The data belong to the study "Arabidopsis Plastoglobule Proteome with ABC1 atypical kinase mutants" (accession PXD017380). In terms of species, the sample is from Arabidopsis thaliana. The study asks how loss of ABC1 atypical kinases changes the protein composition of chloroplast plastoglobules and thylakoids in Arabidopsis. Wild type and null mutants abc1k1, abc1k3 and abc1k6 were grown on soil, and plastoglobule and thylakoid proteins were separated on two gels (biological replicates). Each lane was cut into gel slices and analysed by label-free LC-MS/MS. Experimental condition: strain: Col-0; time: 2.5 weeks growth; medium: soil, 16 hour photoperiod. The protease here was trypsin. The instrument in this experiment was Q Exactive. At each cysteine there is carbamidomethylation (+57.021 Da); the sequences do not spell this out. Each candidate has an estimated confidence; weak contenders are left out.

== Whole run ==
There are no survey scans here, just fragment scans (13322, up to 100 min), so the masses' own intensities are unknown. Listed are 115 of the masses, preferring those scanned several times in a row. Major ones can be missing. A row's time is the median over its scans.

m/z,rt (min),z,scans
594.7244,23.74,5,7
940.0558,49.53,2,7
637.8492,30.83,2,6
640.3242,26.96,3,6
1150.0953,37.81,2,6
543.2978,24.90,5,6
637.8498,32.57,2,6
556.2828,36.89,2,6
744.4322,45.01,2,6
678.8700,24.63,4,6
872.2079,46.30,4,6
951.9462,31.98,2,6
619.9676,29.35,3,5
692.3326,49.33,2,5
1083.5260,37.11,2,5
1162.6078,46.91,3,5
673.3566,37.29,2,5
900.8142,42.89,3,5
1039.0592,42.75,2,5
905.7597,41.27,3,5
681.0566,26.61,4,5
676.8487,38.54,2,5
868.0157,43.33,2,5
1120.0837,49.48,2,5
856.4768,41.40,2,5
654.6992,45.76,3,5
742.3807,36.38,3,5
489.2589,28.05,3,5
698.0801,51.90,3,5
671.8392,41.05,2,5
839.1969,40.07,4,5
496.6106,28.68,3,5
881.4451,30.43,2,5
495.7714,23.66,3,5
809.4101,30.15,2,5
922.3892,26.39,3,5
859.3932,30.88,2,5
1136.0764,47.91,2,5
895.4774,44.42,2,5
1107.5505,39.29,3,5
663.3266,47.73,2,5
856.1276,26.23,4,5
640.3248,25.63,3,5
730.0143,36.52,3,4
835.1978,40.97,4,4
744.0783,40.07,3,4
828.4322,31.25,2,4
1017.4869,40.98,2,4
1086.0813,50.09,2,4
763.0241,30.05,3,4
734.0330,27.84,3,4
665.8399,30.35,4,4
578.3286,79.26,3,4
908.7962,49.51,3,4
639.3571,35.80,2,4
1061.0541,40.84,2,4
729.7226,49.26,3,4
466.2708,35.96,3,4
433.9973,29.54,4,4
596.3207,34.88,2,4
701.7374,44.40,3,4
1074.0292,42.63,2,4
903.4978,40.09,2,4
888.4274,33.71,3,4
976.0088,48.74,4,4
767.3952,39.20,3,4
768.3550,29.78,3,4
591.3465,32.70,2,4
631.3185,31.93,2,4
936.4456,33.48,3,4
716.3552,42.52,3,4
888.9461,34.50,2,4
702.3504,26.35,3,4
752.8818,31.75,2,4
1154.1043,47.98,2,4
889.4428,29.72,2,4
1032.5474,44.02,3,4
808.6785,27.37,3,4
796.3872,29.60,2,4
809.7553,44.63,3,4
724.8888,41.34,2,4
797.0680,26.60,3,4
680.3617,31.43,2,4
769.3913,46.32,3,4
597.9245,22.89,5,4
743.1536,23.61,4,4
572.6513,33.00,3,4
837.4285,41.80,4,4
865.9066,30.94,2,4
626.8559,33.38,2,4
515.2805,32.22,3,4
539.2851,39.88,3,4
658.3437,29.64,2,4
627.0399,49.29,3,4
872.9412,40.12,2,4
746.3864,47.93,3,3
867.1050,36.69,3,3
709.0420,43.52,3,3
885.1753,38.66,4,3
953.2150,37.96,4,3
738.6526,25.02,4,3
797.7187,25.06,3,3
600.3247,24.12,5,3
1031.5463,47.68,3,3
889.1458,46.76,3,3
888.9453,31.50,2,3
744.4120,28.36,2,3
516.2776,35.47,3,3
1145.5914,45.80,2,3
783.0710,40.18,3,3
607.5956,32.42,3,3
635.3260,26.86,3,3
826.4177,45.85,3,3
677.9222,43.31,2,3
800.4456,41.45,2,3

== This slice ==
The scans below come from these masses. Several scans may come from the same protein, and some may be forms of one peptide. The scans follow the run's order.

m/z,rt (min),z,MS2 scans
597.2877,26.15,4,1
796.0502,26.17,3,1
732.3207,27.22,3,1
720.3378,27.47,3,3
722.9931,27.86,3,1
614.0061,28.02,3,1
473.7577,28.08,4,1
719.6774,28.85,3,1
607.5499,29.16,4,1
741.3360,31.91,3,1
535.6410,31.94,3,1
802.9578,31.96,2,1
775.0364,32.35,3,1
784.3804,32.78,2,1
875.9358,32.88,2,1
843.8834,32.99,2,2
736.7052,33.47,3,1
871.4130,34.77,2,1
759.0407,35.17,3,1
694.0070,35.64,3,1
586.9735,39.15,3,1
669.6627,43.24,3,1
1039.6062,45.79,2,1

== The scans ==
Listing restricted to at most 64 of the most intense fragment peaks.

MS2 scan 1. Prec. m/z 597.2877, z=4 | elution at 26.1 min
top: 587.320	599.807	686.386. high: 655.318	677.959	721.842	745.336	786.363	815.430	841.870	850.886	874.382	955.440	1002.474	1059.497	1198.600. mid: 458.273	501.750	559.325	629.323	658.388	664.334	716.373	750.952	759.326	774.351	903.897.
Shortlist:
  SRTIEVEEDEPVKEGEEGEPK [99%]
Fragment ions: 458.273 is b4 | 501.750 is y9^2 | 559.325 is a5 | 587.320 is b5 | 599.807 is y11^2 | 655.318 is y12-H2O^2 | 658.388 is a6 | 664.334 is y12^2 | 686.386 is b6 | 721.842 is y13^2 | 745.336 is y7 | 786.363 is y14^2 | 815.430 is b7 | 841.870 is y15-H2O^2 | 850.886 is y15^2 | 874.382 is y8 | 1002.474 is y9 | 1059.497 is b9 | 1198.600 is y11

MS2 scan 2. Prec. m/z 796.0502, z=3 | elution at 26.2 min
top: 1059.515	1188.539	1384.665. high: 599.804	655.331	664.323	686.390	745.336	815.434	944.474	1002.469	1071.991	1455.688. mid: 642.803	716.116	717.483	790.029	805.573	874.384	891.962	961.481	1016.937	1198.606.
The same neutral mass as scan 1, at another charge and at about the same time. Recurring here: scan 1's b7, b9, y7, y8, y9, y11, y11^2 and y12^2.
Shortlist:
  SRTIEVEEDEPVKEGEEGEPK [90%]
Fragment ions: 599.804 is y11^2 | 664.323 is y12^2 | 686.390 is b6 | 745.336 is y7 | 790.029 is parent-H2O^3 | 815.434 is b7 | 874.384 is y8 | 944.474 is b8 | 1002.469 is y9 | 1059.515 is b9 | 1071.991 is b19^2 | 1188.539 is b10 | 1198.606 is y11 | 1384.665 is b12

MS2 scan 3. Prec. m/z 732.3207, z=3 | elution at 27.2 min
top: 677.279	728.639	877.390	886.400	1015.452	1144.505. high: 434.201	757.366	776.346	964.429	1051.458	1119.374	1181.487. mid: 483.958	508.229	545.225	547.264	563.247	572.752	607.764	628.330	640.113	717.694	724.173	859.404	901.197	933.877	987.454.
Shortlist:
  WGRVEEEEESSTVNEGDDK [99%]
Fragment ions: 508.229 is b8^2 | 545.225 is y5-H2O | 572.752 is b9^2 | 628.330 is b5 | 677.279 is y6 | 757.366 is b6 | 776.346 is y7 | 877.390 is y8 | 886.400 is b7 | 964.429 is y9 | 987.454 is a8 | 1015.452 is b8 | 1051.458 is y10 | 1144.505 is b9

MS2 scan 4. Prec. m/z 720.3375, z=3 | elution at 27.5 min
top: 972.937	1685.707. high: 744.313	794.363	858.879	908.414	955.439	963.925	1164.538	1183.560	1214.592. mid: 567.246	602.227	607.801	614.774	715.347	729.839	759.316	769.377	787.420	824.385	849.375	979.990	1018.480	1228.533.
Shortlist:
  TIEVEEDEPVKEGEEGEP[Oxidation]K [30%]
Fragment ions: 607.801 is y11^2 | 729.839 is y13^2 | 744.313 is y7-NH3 | 794.363 is y14^2 | 858.879 is y15^2 | 908.414 is y16^2 | 963.925 is y17-H2O^2 | 972.937 is y17^2 | 1018.480 is y9 | 1214.592 is y11

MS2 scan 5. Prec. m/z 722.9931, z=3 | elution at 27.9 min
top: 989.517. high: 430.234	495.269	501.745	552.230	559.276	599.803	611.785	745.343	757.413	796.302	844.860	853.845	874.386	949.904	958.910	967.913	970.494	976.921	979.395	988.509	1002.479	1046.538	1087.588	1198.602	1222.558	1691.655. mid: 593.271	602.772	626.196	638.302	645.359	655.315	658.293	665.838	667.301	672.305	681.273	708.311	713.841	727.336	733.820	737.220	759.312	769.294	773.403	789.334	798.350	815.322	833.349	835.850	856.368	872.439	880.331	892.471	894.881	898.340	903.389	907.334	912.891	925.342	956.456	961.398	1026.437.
Compared with scan 1, the neutral mass is about 219.16 Da lighter. The peaks in common include scan 1's y7, y8, y9, y9^2, y11 and y11^2.
Shortlist:
  TIEVEEDEPVKEGEEGEPK plus an aluminium ion in place of three protons (+23.958 Da), site not determined [90%]
Fragment ions: 430.234 is y4 | 501.745 is y9^2 | 559.276 is y5 | 599.803 is y11^2 | 727.336 is y7-H2O | 733.820 is y13^2 | 745.343 is y7 | 789.334 is y14-H2O^2 | 798.350 is y14^2 | 856.368 is y8-H2O | 874.386 is y8 | 903.389 is y16-H2O^2 | 967.913 is y17-H2O^2 | 976.921 is y17^2 | 1002.479 is y9 | 1198.602 is y11

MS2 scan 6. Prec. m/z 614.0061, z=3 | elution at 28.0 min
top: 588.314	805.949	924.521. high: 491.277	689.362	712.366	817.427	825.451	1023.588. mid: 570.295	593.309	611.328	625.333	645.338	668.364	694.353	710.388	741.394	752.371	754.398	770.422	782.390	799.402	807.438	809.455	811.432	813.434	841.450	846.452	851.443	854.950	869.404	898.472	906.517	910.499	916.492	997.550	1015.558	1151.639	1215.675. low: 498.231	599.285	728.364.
Shortlist:
  ITSSVHSIVVQTPSGTAR [90%]
Fragment ions: 588.314 is y6 | 625.333 is b6 | 668.364 is y13-NH3^2 | 689.362 is y7 | 694.353 is b7-H2O | 710.388 is b14-NH3^2 | 712.366 is b7 | 807.438 is b8-H2O | 813.434 is y16^2 | 817.427 is y8 | 825.451 is b8 | 854.950 is y17-H2O^2 | 898.472 is y9-H2O | 906.517 is b9-H2O | 916.492 is y9 | 924.521 is b9 | 997.550 is y10-H2O | 1015.558 is y10 | 1023.588 is b10 | 1151.639 is b11 | 1215.675 is y12

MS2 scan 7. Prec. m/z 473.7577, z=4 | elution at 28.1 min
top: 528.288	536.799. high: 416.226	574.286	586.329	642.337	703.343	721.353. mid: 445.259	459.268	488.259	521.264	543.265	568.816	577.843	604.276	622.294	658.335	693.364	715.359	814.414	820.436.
Shortlist:
  FSKDGSVVQLTAVDNRR [90%]
Fragment ions: 416.226 is y7^2 | 445.259 is y3 | 528.288 is y9-NH3^2 | 536.799 is y9^2 | 543.265 is y4-NH3 | 586.329 is y10^2 | 604.276 is b6-H2O | 622.294 is b6 | 642.337 is y5-NH3 | 703.343 is b7-H2O | 715.359 is b14-H2O^2 | 721.353 is b7 | 814.414 is y7-NH3 | 820.436 is b8

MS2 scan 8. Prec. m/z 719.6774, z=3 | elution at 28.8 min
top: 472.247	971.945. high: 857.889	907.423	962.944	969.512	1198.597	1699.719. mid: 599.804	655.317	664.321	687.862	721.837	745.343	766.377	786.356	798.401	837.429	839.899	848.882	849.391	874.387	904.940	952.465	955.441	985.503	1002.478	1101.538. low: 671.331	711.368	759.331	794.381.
Relative to scan 5, the neutral mass is about 9.95 Da lighter. Recurring here: scan 5's y7, y8, y9, y11 and y11^2. Moved by the same mass, divided by the ion's charge: that scan's y17^2 to 971.945.
Shortlist:
  TIEVE[Methyl]EDEPVKEGEEGEPK [85%]
Fragment ions: 599.804 is y11^2 | 655.317 is y12-H2O^2 | 664.321 is y12^2 | 721.837 is y13^2 | 745.343 is y7 | 786.356 is y14^2 | 848.882 is y15-H2O^2 | 849.391 is y15-H2O^2 isotope | 857.889 is y15^2 | 874.387 is y8 | 907.423 is y16^2 | 962.944 is y17-H2O^2 | 971.945 is y17^2 | 1002.478 is y9 | 1101.538 is y10 | 1198.597 is y11

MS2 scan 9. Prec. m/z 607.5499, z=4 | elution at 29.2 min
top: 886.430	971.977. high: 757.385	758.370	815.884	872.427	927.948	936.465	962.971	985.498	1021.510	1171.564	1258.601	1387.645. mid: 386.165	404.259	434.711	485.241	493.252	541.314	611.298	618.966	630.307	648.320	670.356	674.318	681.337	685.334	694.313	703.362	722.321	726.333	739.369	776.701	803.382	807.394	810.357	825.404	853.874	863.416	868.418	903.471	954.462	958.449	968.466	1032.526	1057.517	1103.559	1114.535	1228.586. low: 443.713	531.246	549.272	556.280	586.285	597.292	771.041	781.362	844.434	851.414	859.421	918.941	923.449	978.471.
Shortlist:
  VDGNVAQLDKESGEVESEHSGLK [99%]
Fragment ions: 386.165 is b4 | 434.711 is y8-H2O^2 | 443.713 is y8^2 | 485.241 is b5 | 493.252 is y9^2 | 541.314 is y5 | 556.280 is b6 | 586.285 is y11^2 | 648.320 is y18^3 | 670.356 is y6 | 681.337 is y19^3 | 694.313 is y13^2 | 739.369 is y7-H2O | 757.385 is y7 | 758.370 is y14^2 | 776.701 is y22^3 | 815.884 is y15^2 | 863.416 is y16-H2O^2 | 868.418 is y8-H2O | 872.427 is y16^2 | 886.430 is y8 | 927.948 is y17-NH3^2 | 936.465 is y17^2 | 962.971 is y18-H2O^2 | 968.466 is y9-NH3 | 971.977 is y18^2 | 985.498 is y9 | 1021.510 is y19^2 | 1114.535 is y10 | 1171.564 is y11 | 1258.601 is y12 | 1387.645 is y13

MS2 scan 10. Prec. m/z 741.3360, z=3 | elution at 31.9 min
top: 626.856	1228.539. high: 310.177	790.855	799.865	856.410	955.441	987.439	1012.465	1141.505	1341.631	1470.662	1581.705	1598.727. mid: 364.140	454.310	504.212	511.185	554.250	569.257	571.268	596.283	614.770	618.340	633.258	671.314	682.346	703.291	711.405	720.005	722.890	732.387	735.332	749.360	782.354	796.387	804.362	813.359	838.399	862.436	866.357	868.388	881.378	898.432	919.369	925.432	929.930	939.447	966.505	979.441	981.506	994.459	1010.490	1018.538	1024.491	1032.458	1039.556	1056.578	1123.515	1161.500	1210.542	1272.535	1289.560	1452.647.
Shortlist:
  TFDM[Oxidation]IQEISESENKEDYK [99%]
Fragment ions: 310.177 is y2 | 504.212 is internal-DM[Oxidation]IQ | 511.185 is b4 | 554.250 is y4 | 614.770 is y10^2 | 671.314 is y11^2 | 682.346 is y5 | 720.005 is parent-CH4SO^3 | 735.332 is parent-H2O^3 | 790.855 is y13-H2O^2 | 796.387 is y6 | 799.865 is y13^2 | 856.410 is y14^2 | 881.378 is b7 | 925.432 is y7 | 929.930 is y15^2 | 955.441 is y16-CH4SO^2 | 987.439 is y16^2 | 994.459 is b8 | 1012.465 is y8 | 1141.505 is y9 | 1210.542 is b10 | 1228.539 is y10 | 1341.631 is y11 | 1452.647 is y12-H2O | 1470.662 is y12 | 1581.705 is y13-NH3 | 1598.727 is y13

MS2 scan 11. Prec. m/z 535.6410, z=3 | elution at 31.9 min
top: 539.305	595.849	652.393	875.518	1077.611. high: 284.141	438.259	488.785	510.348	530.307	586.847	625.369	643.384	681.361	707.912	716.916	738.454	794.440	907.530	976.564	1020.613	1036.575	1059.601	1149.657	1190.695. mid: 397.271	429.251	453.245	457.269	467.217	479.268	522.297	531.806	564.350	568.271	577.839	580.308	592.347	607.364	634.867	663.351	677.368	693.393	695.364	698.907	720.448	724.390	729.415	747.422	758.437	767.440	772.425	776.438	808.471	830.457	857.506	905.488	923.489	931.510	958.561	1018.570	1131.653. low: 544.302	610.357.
Shortlist:
  ATEIITTHIDILHK [99%]
Fragment ions: 429.251 is y7-H2O^2 | 438.259 is y7^2 | 453.245 is internal-ITTH | 457.269 is internal-TEII | 488.785 is y8^2 | 510.348 is y4 | 530.307 is y9-H2O^2 | 539.305 is y9^2 | 586.847 is y10-H2O^2 | 595.849 is y10^2 | 607.364 is y5-H2O | 625.369 is y5 | 643.384 is y11-H2O^2 | 652.393 is y11^2 | 707.912 is y12-H2O^2 | 716.916 is y12^2 | 720.448 is y6-H2O | 738.454 is y6 | 758.437 is y13-H2O^2 | 767.440 is y13^2 | 857.506 is y7-H2O | 875.518 is y7 | 976.564 is y8 | 1059.601 is y9-H2O | 1077.611 is y9 | 1190.695 is y10

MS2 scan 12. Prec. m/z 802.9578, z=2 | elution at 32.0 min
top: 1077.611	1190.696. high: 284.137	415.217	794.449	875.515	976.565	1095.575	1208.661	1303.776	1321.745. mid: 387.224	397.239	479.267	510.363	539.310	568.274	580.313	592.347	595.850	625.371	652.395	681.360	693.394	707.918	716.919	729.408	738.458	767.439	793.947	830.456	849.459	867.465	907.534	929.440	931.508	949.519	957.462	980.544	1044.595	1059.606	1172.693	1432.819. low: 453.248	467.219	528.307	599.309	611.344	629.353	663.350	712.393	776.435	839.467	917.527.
Same neutral mass as scan 11, at another charge and at about the same time. The peaks in common include that scan's y8, y9, y9^2, y10, y10^2, y11^2, y12^2 and y13^2.
Shortlist:
  ATEIITTHIDILHK [99%]
Fragment ions: 387.224 is a4 | 415.217 is b4 | 453.248 is internal-ITTH | 479.267 is internal-HIDI | 528.307 is b5 | 539.310 is y9^2 | 595.850 is y10^2 | 611.344 is b6-H2O | 625.371 is y5 | 629.353 is b6 | 652.395 is y11^2 | 707.918 is y12-H2O^2 | 712.393 is b7-H2O | 716.919 is y12^2 | 738.458 is y6 | 767.439 is y13^2 | 793.947 is parent-H2O^2 | 794.449 is parent-NH3^2 | 839.467 is a8 | 849.459 is b8-H2O | 867.465 is b8 | 875.515 is y7 | 976.565 is y8 | 980.544 is b9 | 1059.606 is y9-H2O | 1077.611 is y9 | 1095.575 is b10 | 1172.693 is y10-H2O | 1190.696 is y10 | 1208.661 is b11 | 1303.776 is y11 | 1321.745 is b12 | 1432.819 is y12

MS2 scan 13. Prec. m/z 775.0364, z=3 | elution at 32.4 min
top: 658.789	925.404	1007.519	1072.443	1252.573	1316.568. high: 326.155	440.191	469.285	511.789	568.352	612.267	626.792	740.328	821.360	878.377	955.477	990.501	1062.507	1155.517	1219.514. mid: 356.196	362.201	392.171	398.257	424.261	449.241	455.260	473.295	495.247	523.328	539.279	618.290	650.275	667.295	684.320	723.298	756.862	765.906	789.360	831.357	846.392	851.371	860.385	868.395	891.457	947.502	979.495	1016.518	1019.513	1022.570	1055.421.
Shortlist:
  IGQVAVGGPGGNPFM[Oxidation]GQQM[Dioxidation]SSQK [90%]
Fragment ions: 356.196 is internal-GQVA | 362.201 is y3 | 449.241 is y4 | 469.285 is b5 | 568.352 is b6 | 612.267 is y5 | 626.792 is y11-CH4SO^2 | 650.275 is y11-NH3^2 | 658.789 is y11^2 | 723.298 is y6-NH3 | 740.328 is y6 | 789.360 is y15-CH4SO^2 | 821.360 is y15^2 | 851.371 is y7-NH3 | 868.395 is y7 | 878.377 is y17^2 | 925.404 is y8 | 990.501 is b12-NH3 | 1007.519 is b12 | 1055.421 is y9-NH3 | 1072.443 is y9 | 1155.517 is y10-CH4SO | 1219.514 is y10 | 1252.573 is y11-CH4SO | 1316.568 is y11

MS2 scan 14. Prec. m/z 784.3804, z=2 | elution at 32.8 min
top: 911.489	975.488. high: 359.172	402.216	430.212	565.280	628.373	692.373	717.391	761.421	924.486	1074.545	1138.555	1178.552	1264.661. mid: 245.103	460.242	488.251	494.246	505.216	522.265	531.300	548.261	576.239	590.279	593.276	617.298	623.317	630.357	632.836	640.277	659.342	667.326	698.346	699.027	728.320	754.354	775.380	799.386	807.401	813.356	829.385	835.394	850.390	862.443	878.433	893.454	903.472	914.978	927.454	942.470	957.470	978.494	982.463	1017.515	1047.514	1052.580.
Shortlist:
  APNFYPGEPM[Oxidation]SLTK [90%]
Fragment ions: 359.172 is internal-PNF | 402.216 is a4 | 430.212 is b4 | 488.251 is y9^2 | 565.280 is a5 | 593.276 is b5 | 628.373 is y6-CH4SO | 692.373 is y6 | 775.380 is parent-H2O^2 | 878.433 is y8 | 911.489 is y9-CH4SO | 957.470 is y9-H2O | 975.488 is y9 | 1138.555 is y10

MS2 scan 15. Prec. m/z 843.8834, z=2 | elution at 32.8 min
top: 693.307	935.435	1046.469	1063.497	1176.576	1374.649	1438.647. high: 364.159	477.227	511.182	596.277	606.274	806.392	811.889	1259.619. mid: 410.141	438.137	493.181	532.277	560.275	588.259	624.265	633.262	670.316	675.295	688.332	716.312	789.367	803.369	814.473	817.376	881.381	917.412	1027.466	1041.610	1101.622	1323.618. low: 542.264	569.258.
Against scan 10, this peptide measures about 535.23 Da lighter. Recurring here: scan 10's b4 and b7. Shifted by that mass: scan 10's y8 to 477.227 (y4 here), y9 to 606.274 (y5 here), y10 to 693.307 (y6 here), y11 to 806.392 (y7 here), y12 to 935.435 (y8 here).
Shortlist:
  TFDM[Oxidation]IQEISESENK [99%]
Fragment ions: 410.141 is internal-FDM[Oxidation] | 477.227 is y4 | 493.181 is b4-H2O | 511.182 is b4 | 560.275 is b5-CH4SO | 588.259 is y5-H2O | 596.277 is a5 | 606.274 is y5 | 624.265 is b5 | 675.295 is y6-H2O | 688.332 is b6-CH4SO | 693.307 is y6 | 789.367 is y7-NH3 | 806.392 is y7 | 811.889 is parent-CH4SO^2 | 817.376 is b7-CH4SO | 881.381 is b7 | 917.412 is y8-H2O | 935.435 is y8 | 1046.469 is y9-NH3 | 1063.497 is y9 | 1176.576 is y10 | 1259.619 is y11-CH4SO | 1323.618 is y11 | 1374.649 is y12-CH4SO | 1438.647 is y12

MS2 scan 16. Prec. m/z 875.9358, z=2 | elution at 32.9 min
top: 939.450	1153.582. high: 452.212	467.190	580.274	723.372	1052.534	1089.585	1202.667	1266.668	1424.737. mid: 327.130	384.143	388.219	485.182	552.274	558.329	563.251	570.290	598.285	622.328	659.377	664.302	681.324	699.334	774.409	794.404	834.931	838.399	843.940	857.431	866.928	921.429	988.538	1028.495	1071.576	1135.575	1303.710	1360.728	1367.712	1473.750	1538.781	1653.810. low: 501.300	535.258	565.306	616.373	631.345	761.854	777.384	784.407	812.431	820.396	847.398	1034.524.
Shortlist:
  PDNGTITITDTGIGM[Oxidation]TK [99%]
Fragment ions: 327.130 is b3 | 388.219 is y4-CH4SO | 467.190 is b5-H2O | 558.329 is y6-CH4SO | 565.306 is y5 | 570.290 is a6 | 580.274 is b6-H2O | 598.285 is b6 | 622.328 is y6 | 659.377 is y7-CH4SO | 681.324 is b7-H2O | 699.334 is b7 | 723.372 is y7 | 794.404 is b8-H2O | 820.396 is y8-H2O | 838.399 is y8 | 843.940 is parent-CH4SO^2 | 866.928 is parent-H2O^2 | 921.429 is y9-H2O | 939.450 is y9 | 988.538 is y10-CH4SO | 1028.495 is b10 | 1034.524 is y10-H2O | 1052.534 is y10 | 1089.585 is y11-CH4SO | 1135.575 is y11-H2O | 1153.582 is y11 | 1202.667 is y12-CH4SO | 1266.668 is y12 | 1303.710 is y13-CH4SO | 1367.712 is y13 | 1424.737 is y14 | 1538.781 is y15 | 1653.810 is y16

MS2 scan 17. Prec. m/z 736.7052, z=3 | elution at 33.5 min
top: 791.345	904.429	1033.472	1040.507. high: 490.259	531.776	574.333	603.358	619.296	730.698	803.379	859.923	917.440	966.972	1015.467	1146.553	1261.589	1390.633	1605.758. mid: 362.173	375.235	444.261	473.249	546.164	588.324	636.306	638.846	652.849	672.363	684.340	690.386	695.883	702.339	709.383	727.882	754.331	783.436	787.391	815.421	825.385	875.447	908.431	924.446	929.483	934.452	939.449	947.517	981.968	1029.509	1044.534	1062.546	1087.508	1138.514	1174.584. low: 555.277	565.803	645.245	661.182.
Shortlist:
  KFVDISKEDLELGDEDEVK [99%]
Fragment ions: 362.173 is internal-FVD | 375.235 is b3 | 490.259 is b4 | 531.776 is b9^2 | 588.324 is b10^2 | 603.358 is b5 | 619.296 is y5 | 652.849 is b11^2 | 672.363 is b6-H2O | 690.386 is b6 | 709.383 is b12^2 | 730.698 is parent-H2O^3 | 791.345 is y7 | 803.379 is y14^2 | 859.923 is b15^2 | 904.429 is y8 | 908.431 is b16-H2O^2 | 917.440 is b16^2 | 947.517 is b8 | 966.972 is y17^2 | 981.968 is b17^2 | 1015.467 is y9-H2O | 1033.472 is y9 | 1040.507 is y18^2 | 1044.534 is b9-H2O | 1062.546 is b9 | 1146.553 is y10 | 1261.589 is y11 | 1390.633 is y12 | 1605.758 is y14

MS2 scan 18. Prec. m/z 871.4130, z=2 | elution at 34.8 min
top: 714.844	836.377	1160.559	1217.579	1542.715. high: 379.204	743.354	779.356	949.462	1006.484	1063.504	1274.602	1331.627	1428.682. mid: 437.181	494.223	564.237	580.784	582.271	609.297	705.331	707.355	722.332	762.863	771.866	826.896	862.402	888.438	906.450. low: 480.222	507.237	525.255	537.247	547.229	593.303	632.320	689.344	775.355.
Shortlist:
  AQGGPGGGPGGLGGPMDFGR [99%]
Fragment ions: 507.237 is b7-H2O | 580.784 is y12^2 | 582.271 is b8 | 609.297 is y13^2 | 714.844 is y16^2 | 722.332 is y6 | 743.354 is y17^2 | 762.863 is y18-H2O^2 | 771.866 is y18^2 | 775.355 is b11-H2O | 779.356 is y7 | 826.896 is y19-H2O^2 | 836.377 is y8 | 862.402 is parent-H2O^2 | 888.438 is b12-H2O | 906.450 is b12 | 949.462 is y9 | 1006.484 is y10 | 1063.504 is y11 | 1160.559 is y12 | 1217.579 is y13 | 1274.602 is y14 | 1331.627 is y15 | 1428.682 is y16 | 1542.715 is y18

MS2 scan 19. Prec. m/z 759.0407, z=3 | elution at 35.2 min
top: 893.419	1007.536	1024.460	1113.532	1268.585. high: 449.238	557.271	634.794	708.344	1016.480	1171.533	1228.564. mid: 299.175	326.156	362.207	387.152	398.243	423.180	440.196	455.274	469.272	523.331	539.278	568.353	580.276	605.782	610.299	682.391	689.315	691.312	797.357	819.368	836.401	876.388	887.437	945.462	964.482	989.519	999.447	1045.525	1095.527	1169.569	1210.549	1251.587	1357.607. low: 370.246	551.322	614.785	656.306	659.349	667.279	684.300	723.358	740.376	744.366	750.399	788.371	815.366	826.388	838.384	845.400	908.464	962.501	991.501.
Relative to scan 13, the neutral mass is about 47.99 Da lighter. Recurring here: that scan's b6, b12, y3 and y4. Shifted by that mass, divided by the ion's charge: scan 13's y9 to 1024.460, y10 to 1171.533, y11 to 1268.585, y11^2 to 634.794, y15^2 to 797.357.
Shortlist:
  IGQVAVGGPGGNPFMGQQMSSQK [99%]
Fragment ions: 299.175 is b3 | 362.207 is y3 | 370.246 is a4 | 398.243 is b4 | 449.238 is y4 | 469.272 is b5 | 551.322 is b6-NH3 | 568.353 is b6 | 580.276 is y5 | 634.794 is y11^2 | 682.391 is b8 | 689.315 is internal-PFMGQQ | 691.312 is y6-NH3 | 708.344 is y6 | 788.371 is y15-H2O^2 | 797.357 is y15^2 | 819.368 is y7-NH3 | 836.401 is y7 | 876.388 is y8-NH3 | 893.419 is y8 | 989.519 is b12-H2O | 1007.536 is b12 | 1024.460 is y9 | 1171.533 is y10 | 1268.585 is y11

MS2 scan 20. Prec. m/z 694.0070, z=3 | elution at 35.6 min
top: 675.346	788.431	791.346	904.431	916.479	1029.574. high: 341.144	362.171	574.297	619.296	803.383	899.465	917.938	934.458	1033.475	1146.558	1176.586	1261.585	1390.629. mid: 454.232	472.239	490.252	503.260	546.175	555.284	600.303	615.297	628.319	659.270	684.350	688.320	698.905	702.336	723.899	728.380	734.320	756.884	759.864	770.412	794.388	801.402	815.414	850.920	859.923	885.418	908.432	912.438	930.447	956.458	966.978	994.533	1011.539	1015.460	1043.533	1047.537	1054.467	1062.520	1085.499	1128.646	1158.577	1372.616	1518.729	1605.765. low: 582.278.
Against scan 17, this peptide measures about 128.09 Da lighter. Shared peaks include scan 17's y8, y9, y10, y11, y12, y14, y14^2 and y17^2. Shifted by that mass: that scan's b4 to 362.171 (b3 here), b9 to 934.458 (b8 here).
Shortlist:
  FVDISKEDLELGDEDEVK [99%]
Fragment ions: 362.171 is b3 | 472.239 is y4-H2O | 490.252 is y4 | 619.296 is y5 | 734.320 is y6 | 759.864 is y13^2 | 791.346 is y7 | 803.383 is y14^2 | 850.920 is y15-H2O^2 | 859.923 is y15^2 | 904.431 is y8 | 908.432 is y16-H2O^2 | 934.458 is b8 | 966.978 is y17^2 | 1015.460 is y9-H2O | 1033.475 is y9 | 1047.537 is b9 | 1146.558 is y10 | 1158.577 is b10-H2O | 1176.586 is b10 | 1261.585 is y11 | 1372.616 is y12-H2O | 1390.629 is y12 | 1518.729 is y13 | 1605.765 is y14
Probable second peptide in the scan: DGSVLQLTAVDNR, 2+, precursor 694.37. Ions: 503.260 is y4 | 574.297 is y5 | 600.303 is b6 | 675.346 is y6 | 788.431 is y7 | 1029.574 is y9 | 1128.646 is y10

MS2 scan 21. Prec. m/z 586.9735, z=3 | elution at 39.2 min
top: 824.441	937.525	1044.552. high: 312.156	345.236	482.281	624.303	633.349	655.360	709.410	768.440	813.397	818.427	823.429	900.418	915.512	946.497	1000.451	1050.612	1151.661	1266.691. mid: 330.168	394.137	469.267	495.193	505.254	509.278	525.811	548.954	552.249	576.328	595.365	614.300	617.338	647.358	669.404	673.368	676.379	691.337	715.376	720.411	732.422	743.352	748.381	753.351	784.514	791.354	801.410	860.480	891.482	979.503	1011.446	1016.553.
Shortlist:
  LTDYDTLLDNIHGLR [99%]
Fragment ions: 312.156 is b3-H2O | 330.168 is b3 | 469.267 is y8^2 | 482.281 is y4 | 525.811 is y9^2 | 576.328 is y10^2 | 595.365 is y5 | 709.410 is y6 | 715.376 is y12^2 | 823.429 is y14^2 | 824.441 is y7 | 937.525 is y8 | 1050.612 is y9 | 1151.661 is y10 | 1266.691 is y11

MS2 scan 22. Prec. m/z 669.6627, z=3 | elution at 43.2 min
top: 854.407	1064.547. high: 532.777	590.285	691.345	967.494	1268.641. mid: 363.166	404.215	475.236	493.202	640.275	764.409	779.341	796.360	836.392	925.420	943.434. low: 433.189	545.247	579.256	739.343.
Shortlist:
  NYSQFVGFPIYTWQEK [99%]
Fragment ions: 363.166 is internal-SQF | 404.215 is y3 | 493.202 is b4 | 532.777 is y8^2 | 579.256 is internal-YTWQ | 640.275 is b5 | 691.345 is y5 | 739.343 is b6 | 779.341 is b7-NH3 | 796.360 is b7 | 836.392 is y6-H2O | 854.407 is y6 | 925.420 is b8-H2O | 943.434 is b8 | 967.494 is y7 | 1064.547 is y8 | 1268.641 is y10

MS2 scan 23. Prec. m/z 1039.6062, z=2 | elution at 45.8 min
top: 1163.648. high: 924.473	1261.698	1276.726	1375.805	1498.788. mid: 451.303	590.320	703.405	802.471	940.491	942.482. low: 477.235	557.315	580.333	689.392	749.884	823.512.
Shortlist:
  LAIEYIVIPGGEPVELLPR [90%]
Fragment ions: 477.235 is internal-AIEY | 590.320 is b5 | 703.405 is b6 | 802.471 is b7 | 823.512 is y7 | 1163.648 is y11 | 1276.726 is y12 | 1375.805 is y13

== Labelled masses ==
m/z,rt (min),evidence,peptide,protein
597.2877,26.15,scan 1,SRTIEVEEDEPVKEGEEGEPK,HSP90-5
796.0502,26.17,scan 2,SRTIEVEEDEPVKEGEEGEPK,HSP90-5
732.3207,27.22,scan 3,WGRVEEEEESSTVNEGDDK,HSP90-5
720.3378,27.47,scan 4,TIEVEEDEPVKEGEEGEP[Oxidation]K (only a guess),"HSP90-5, if the peptide is right"
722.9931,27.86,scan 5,TIEVEEDEPVKEGEEGEPK + an aluminium ion in place of three protons (+23.958 Da) (site open),HSP90-5
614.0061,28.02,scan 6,ITSSVHSIVVQTPSGTAR,Pentatricopeptide repeat (PPR) superfamily protein (A0A178WJJ1)
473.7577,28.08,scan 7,FSKDGSVVQLTAVDNRR,FTSH1
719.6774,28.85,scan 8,TIEVE[Methyl]EDEPVKEGEEGEPK,HSP90-5
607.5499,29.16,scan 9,VDGNVAQLDKESGEVESEHSGLK,CPSF73-I
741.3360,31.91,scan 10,TFDM[Oxidation]IQEISESENKEDYK,HSP90-5
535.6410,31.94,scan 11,ATEIITTHIDILHK,FTSH1
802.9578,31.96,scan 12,ATEIITTHIDILHK,FTSH1
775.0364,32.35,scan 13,IGQVAVGGPGGNPFM[Oxidation]GQQM[Dioxidation]SSQK,FTSH1
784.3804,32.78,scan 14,APNFYPGEPM[Oxidation]SLTK,Pentatricopeptide repeat (PPR) superfamily protein (A0A178WJJ1)
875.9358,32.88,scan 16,PDNGTITITDTGIGM[Oxidation]TK,HSP90-5
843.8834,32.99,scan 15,TFDM[Oxidation]IQEISESENK,HSP90-5
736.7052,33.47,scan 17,KFVDISKEDLELGDEDEVK,HSP90-5
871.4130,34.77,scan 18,AQGGPGGGPGGLGGPMDFGR,FTSH1
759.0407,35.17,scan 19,IGQVAVGGPGGNPFMGQQMSSQK,FTSH1
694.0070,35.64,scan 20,FVDISKEDLELGDEDEVK,HSP90-5
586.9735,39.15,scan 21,LTDYDTLLDNIHGLR,TTM1
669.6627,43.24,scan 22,NYSQFVGFPIYTWQEK,HSP90-5
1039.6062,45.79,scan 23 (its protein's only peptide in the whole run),LAIEYIVIPGGEPVELLPR,SPD1 (rests on one peptide)

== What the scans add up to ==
- Scans 1, 2, 3, 5, 8, 10, 15, 16, 17, 20 and 22: 9 peptides of Heat shock protein 90-5, chloroplastic (HSP90-5, Q9SIF2). These scans cover residues 143-159, 277-313, 461-478, 583-601 and 741-759 of its 780 residues. Scan 4 may belong here too.
- Scans 6 and 14: 2 peptides of Pentatricopeptide repeat (PPR) superfamily protein (AXX17_At1g57940, A0A178WJJ1). These scans cover residues 275-292 and 334-347 of its 572 residues.
- Scans 7, 11, 12, 13, 18 and 19: 4 peptides of ATP-dependent zinc metalloprotease FTSH 1, chloroplastic (FTSH1, Q39102). These scans cover residues 153-169, 227-246, 626-648 and 673-686 of its 716 residues.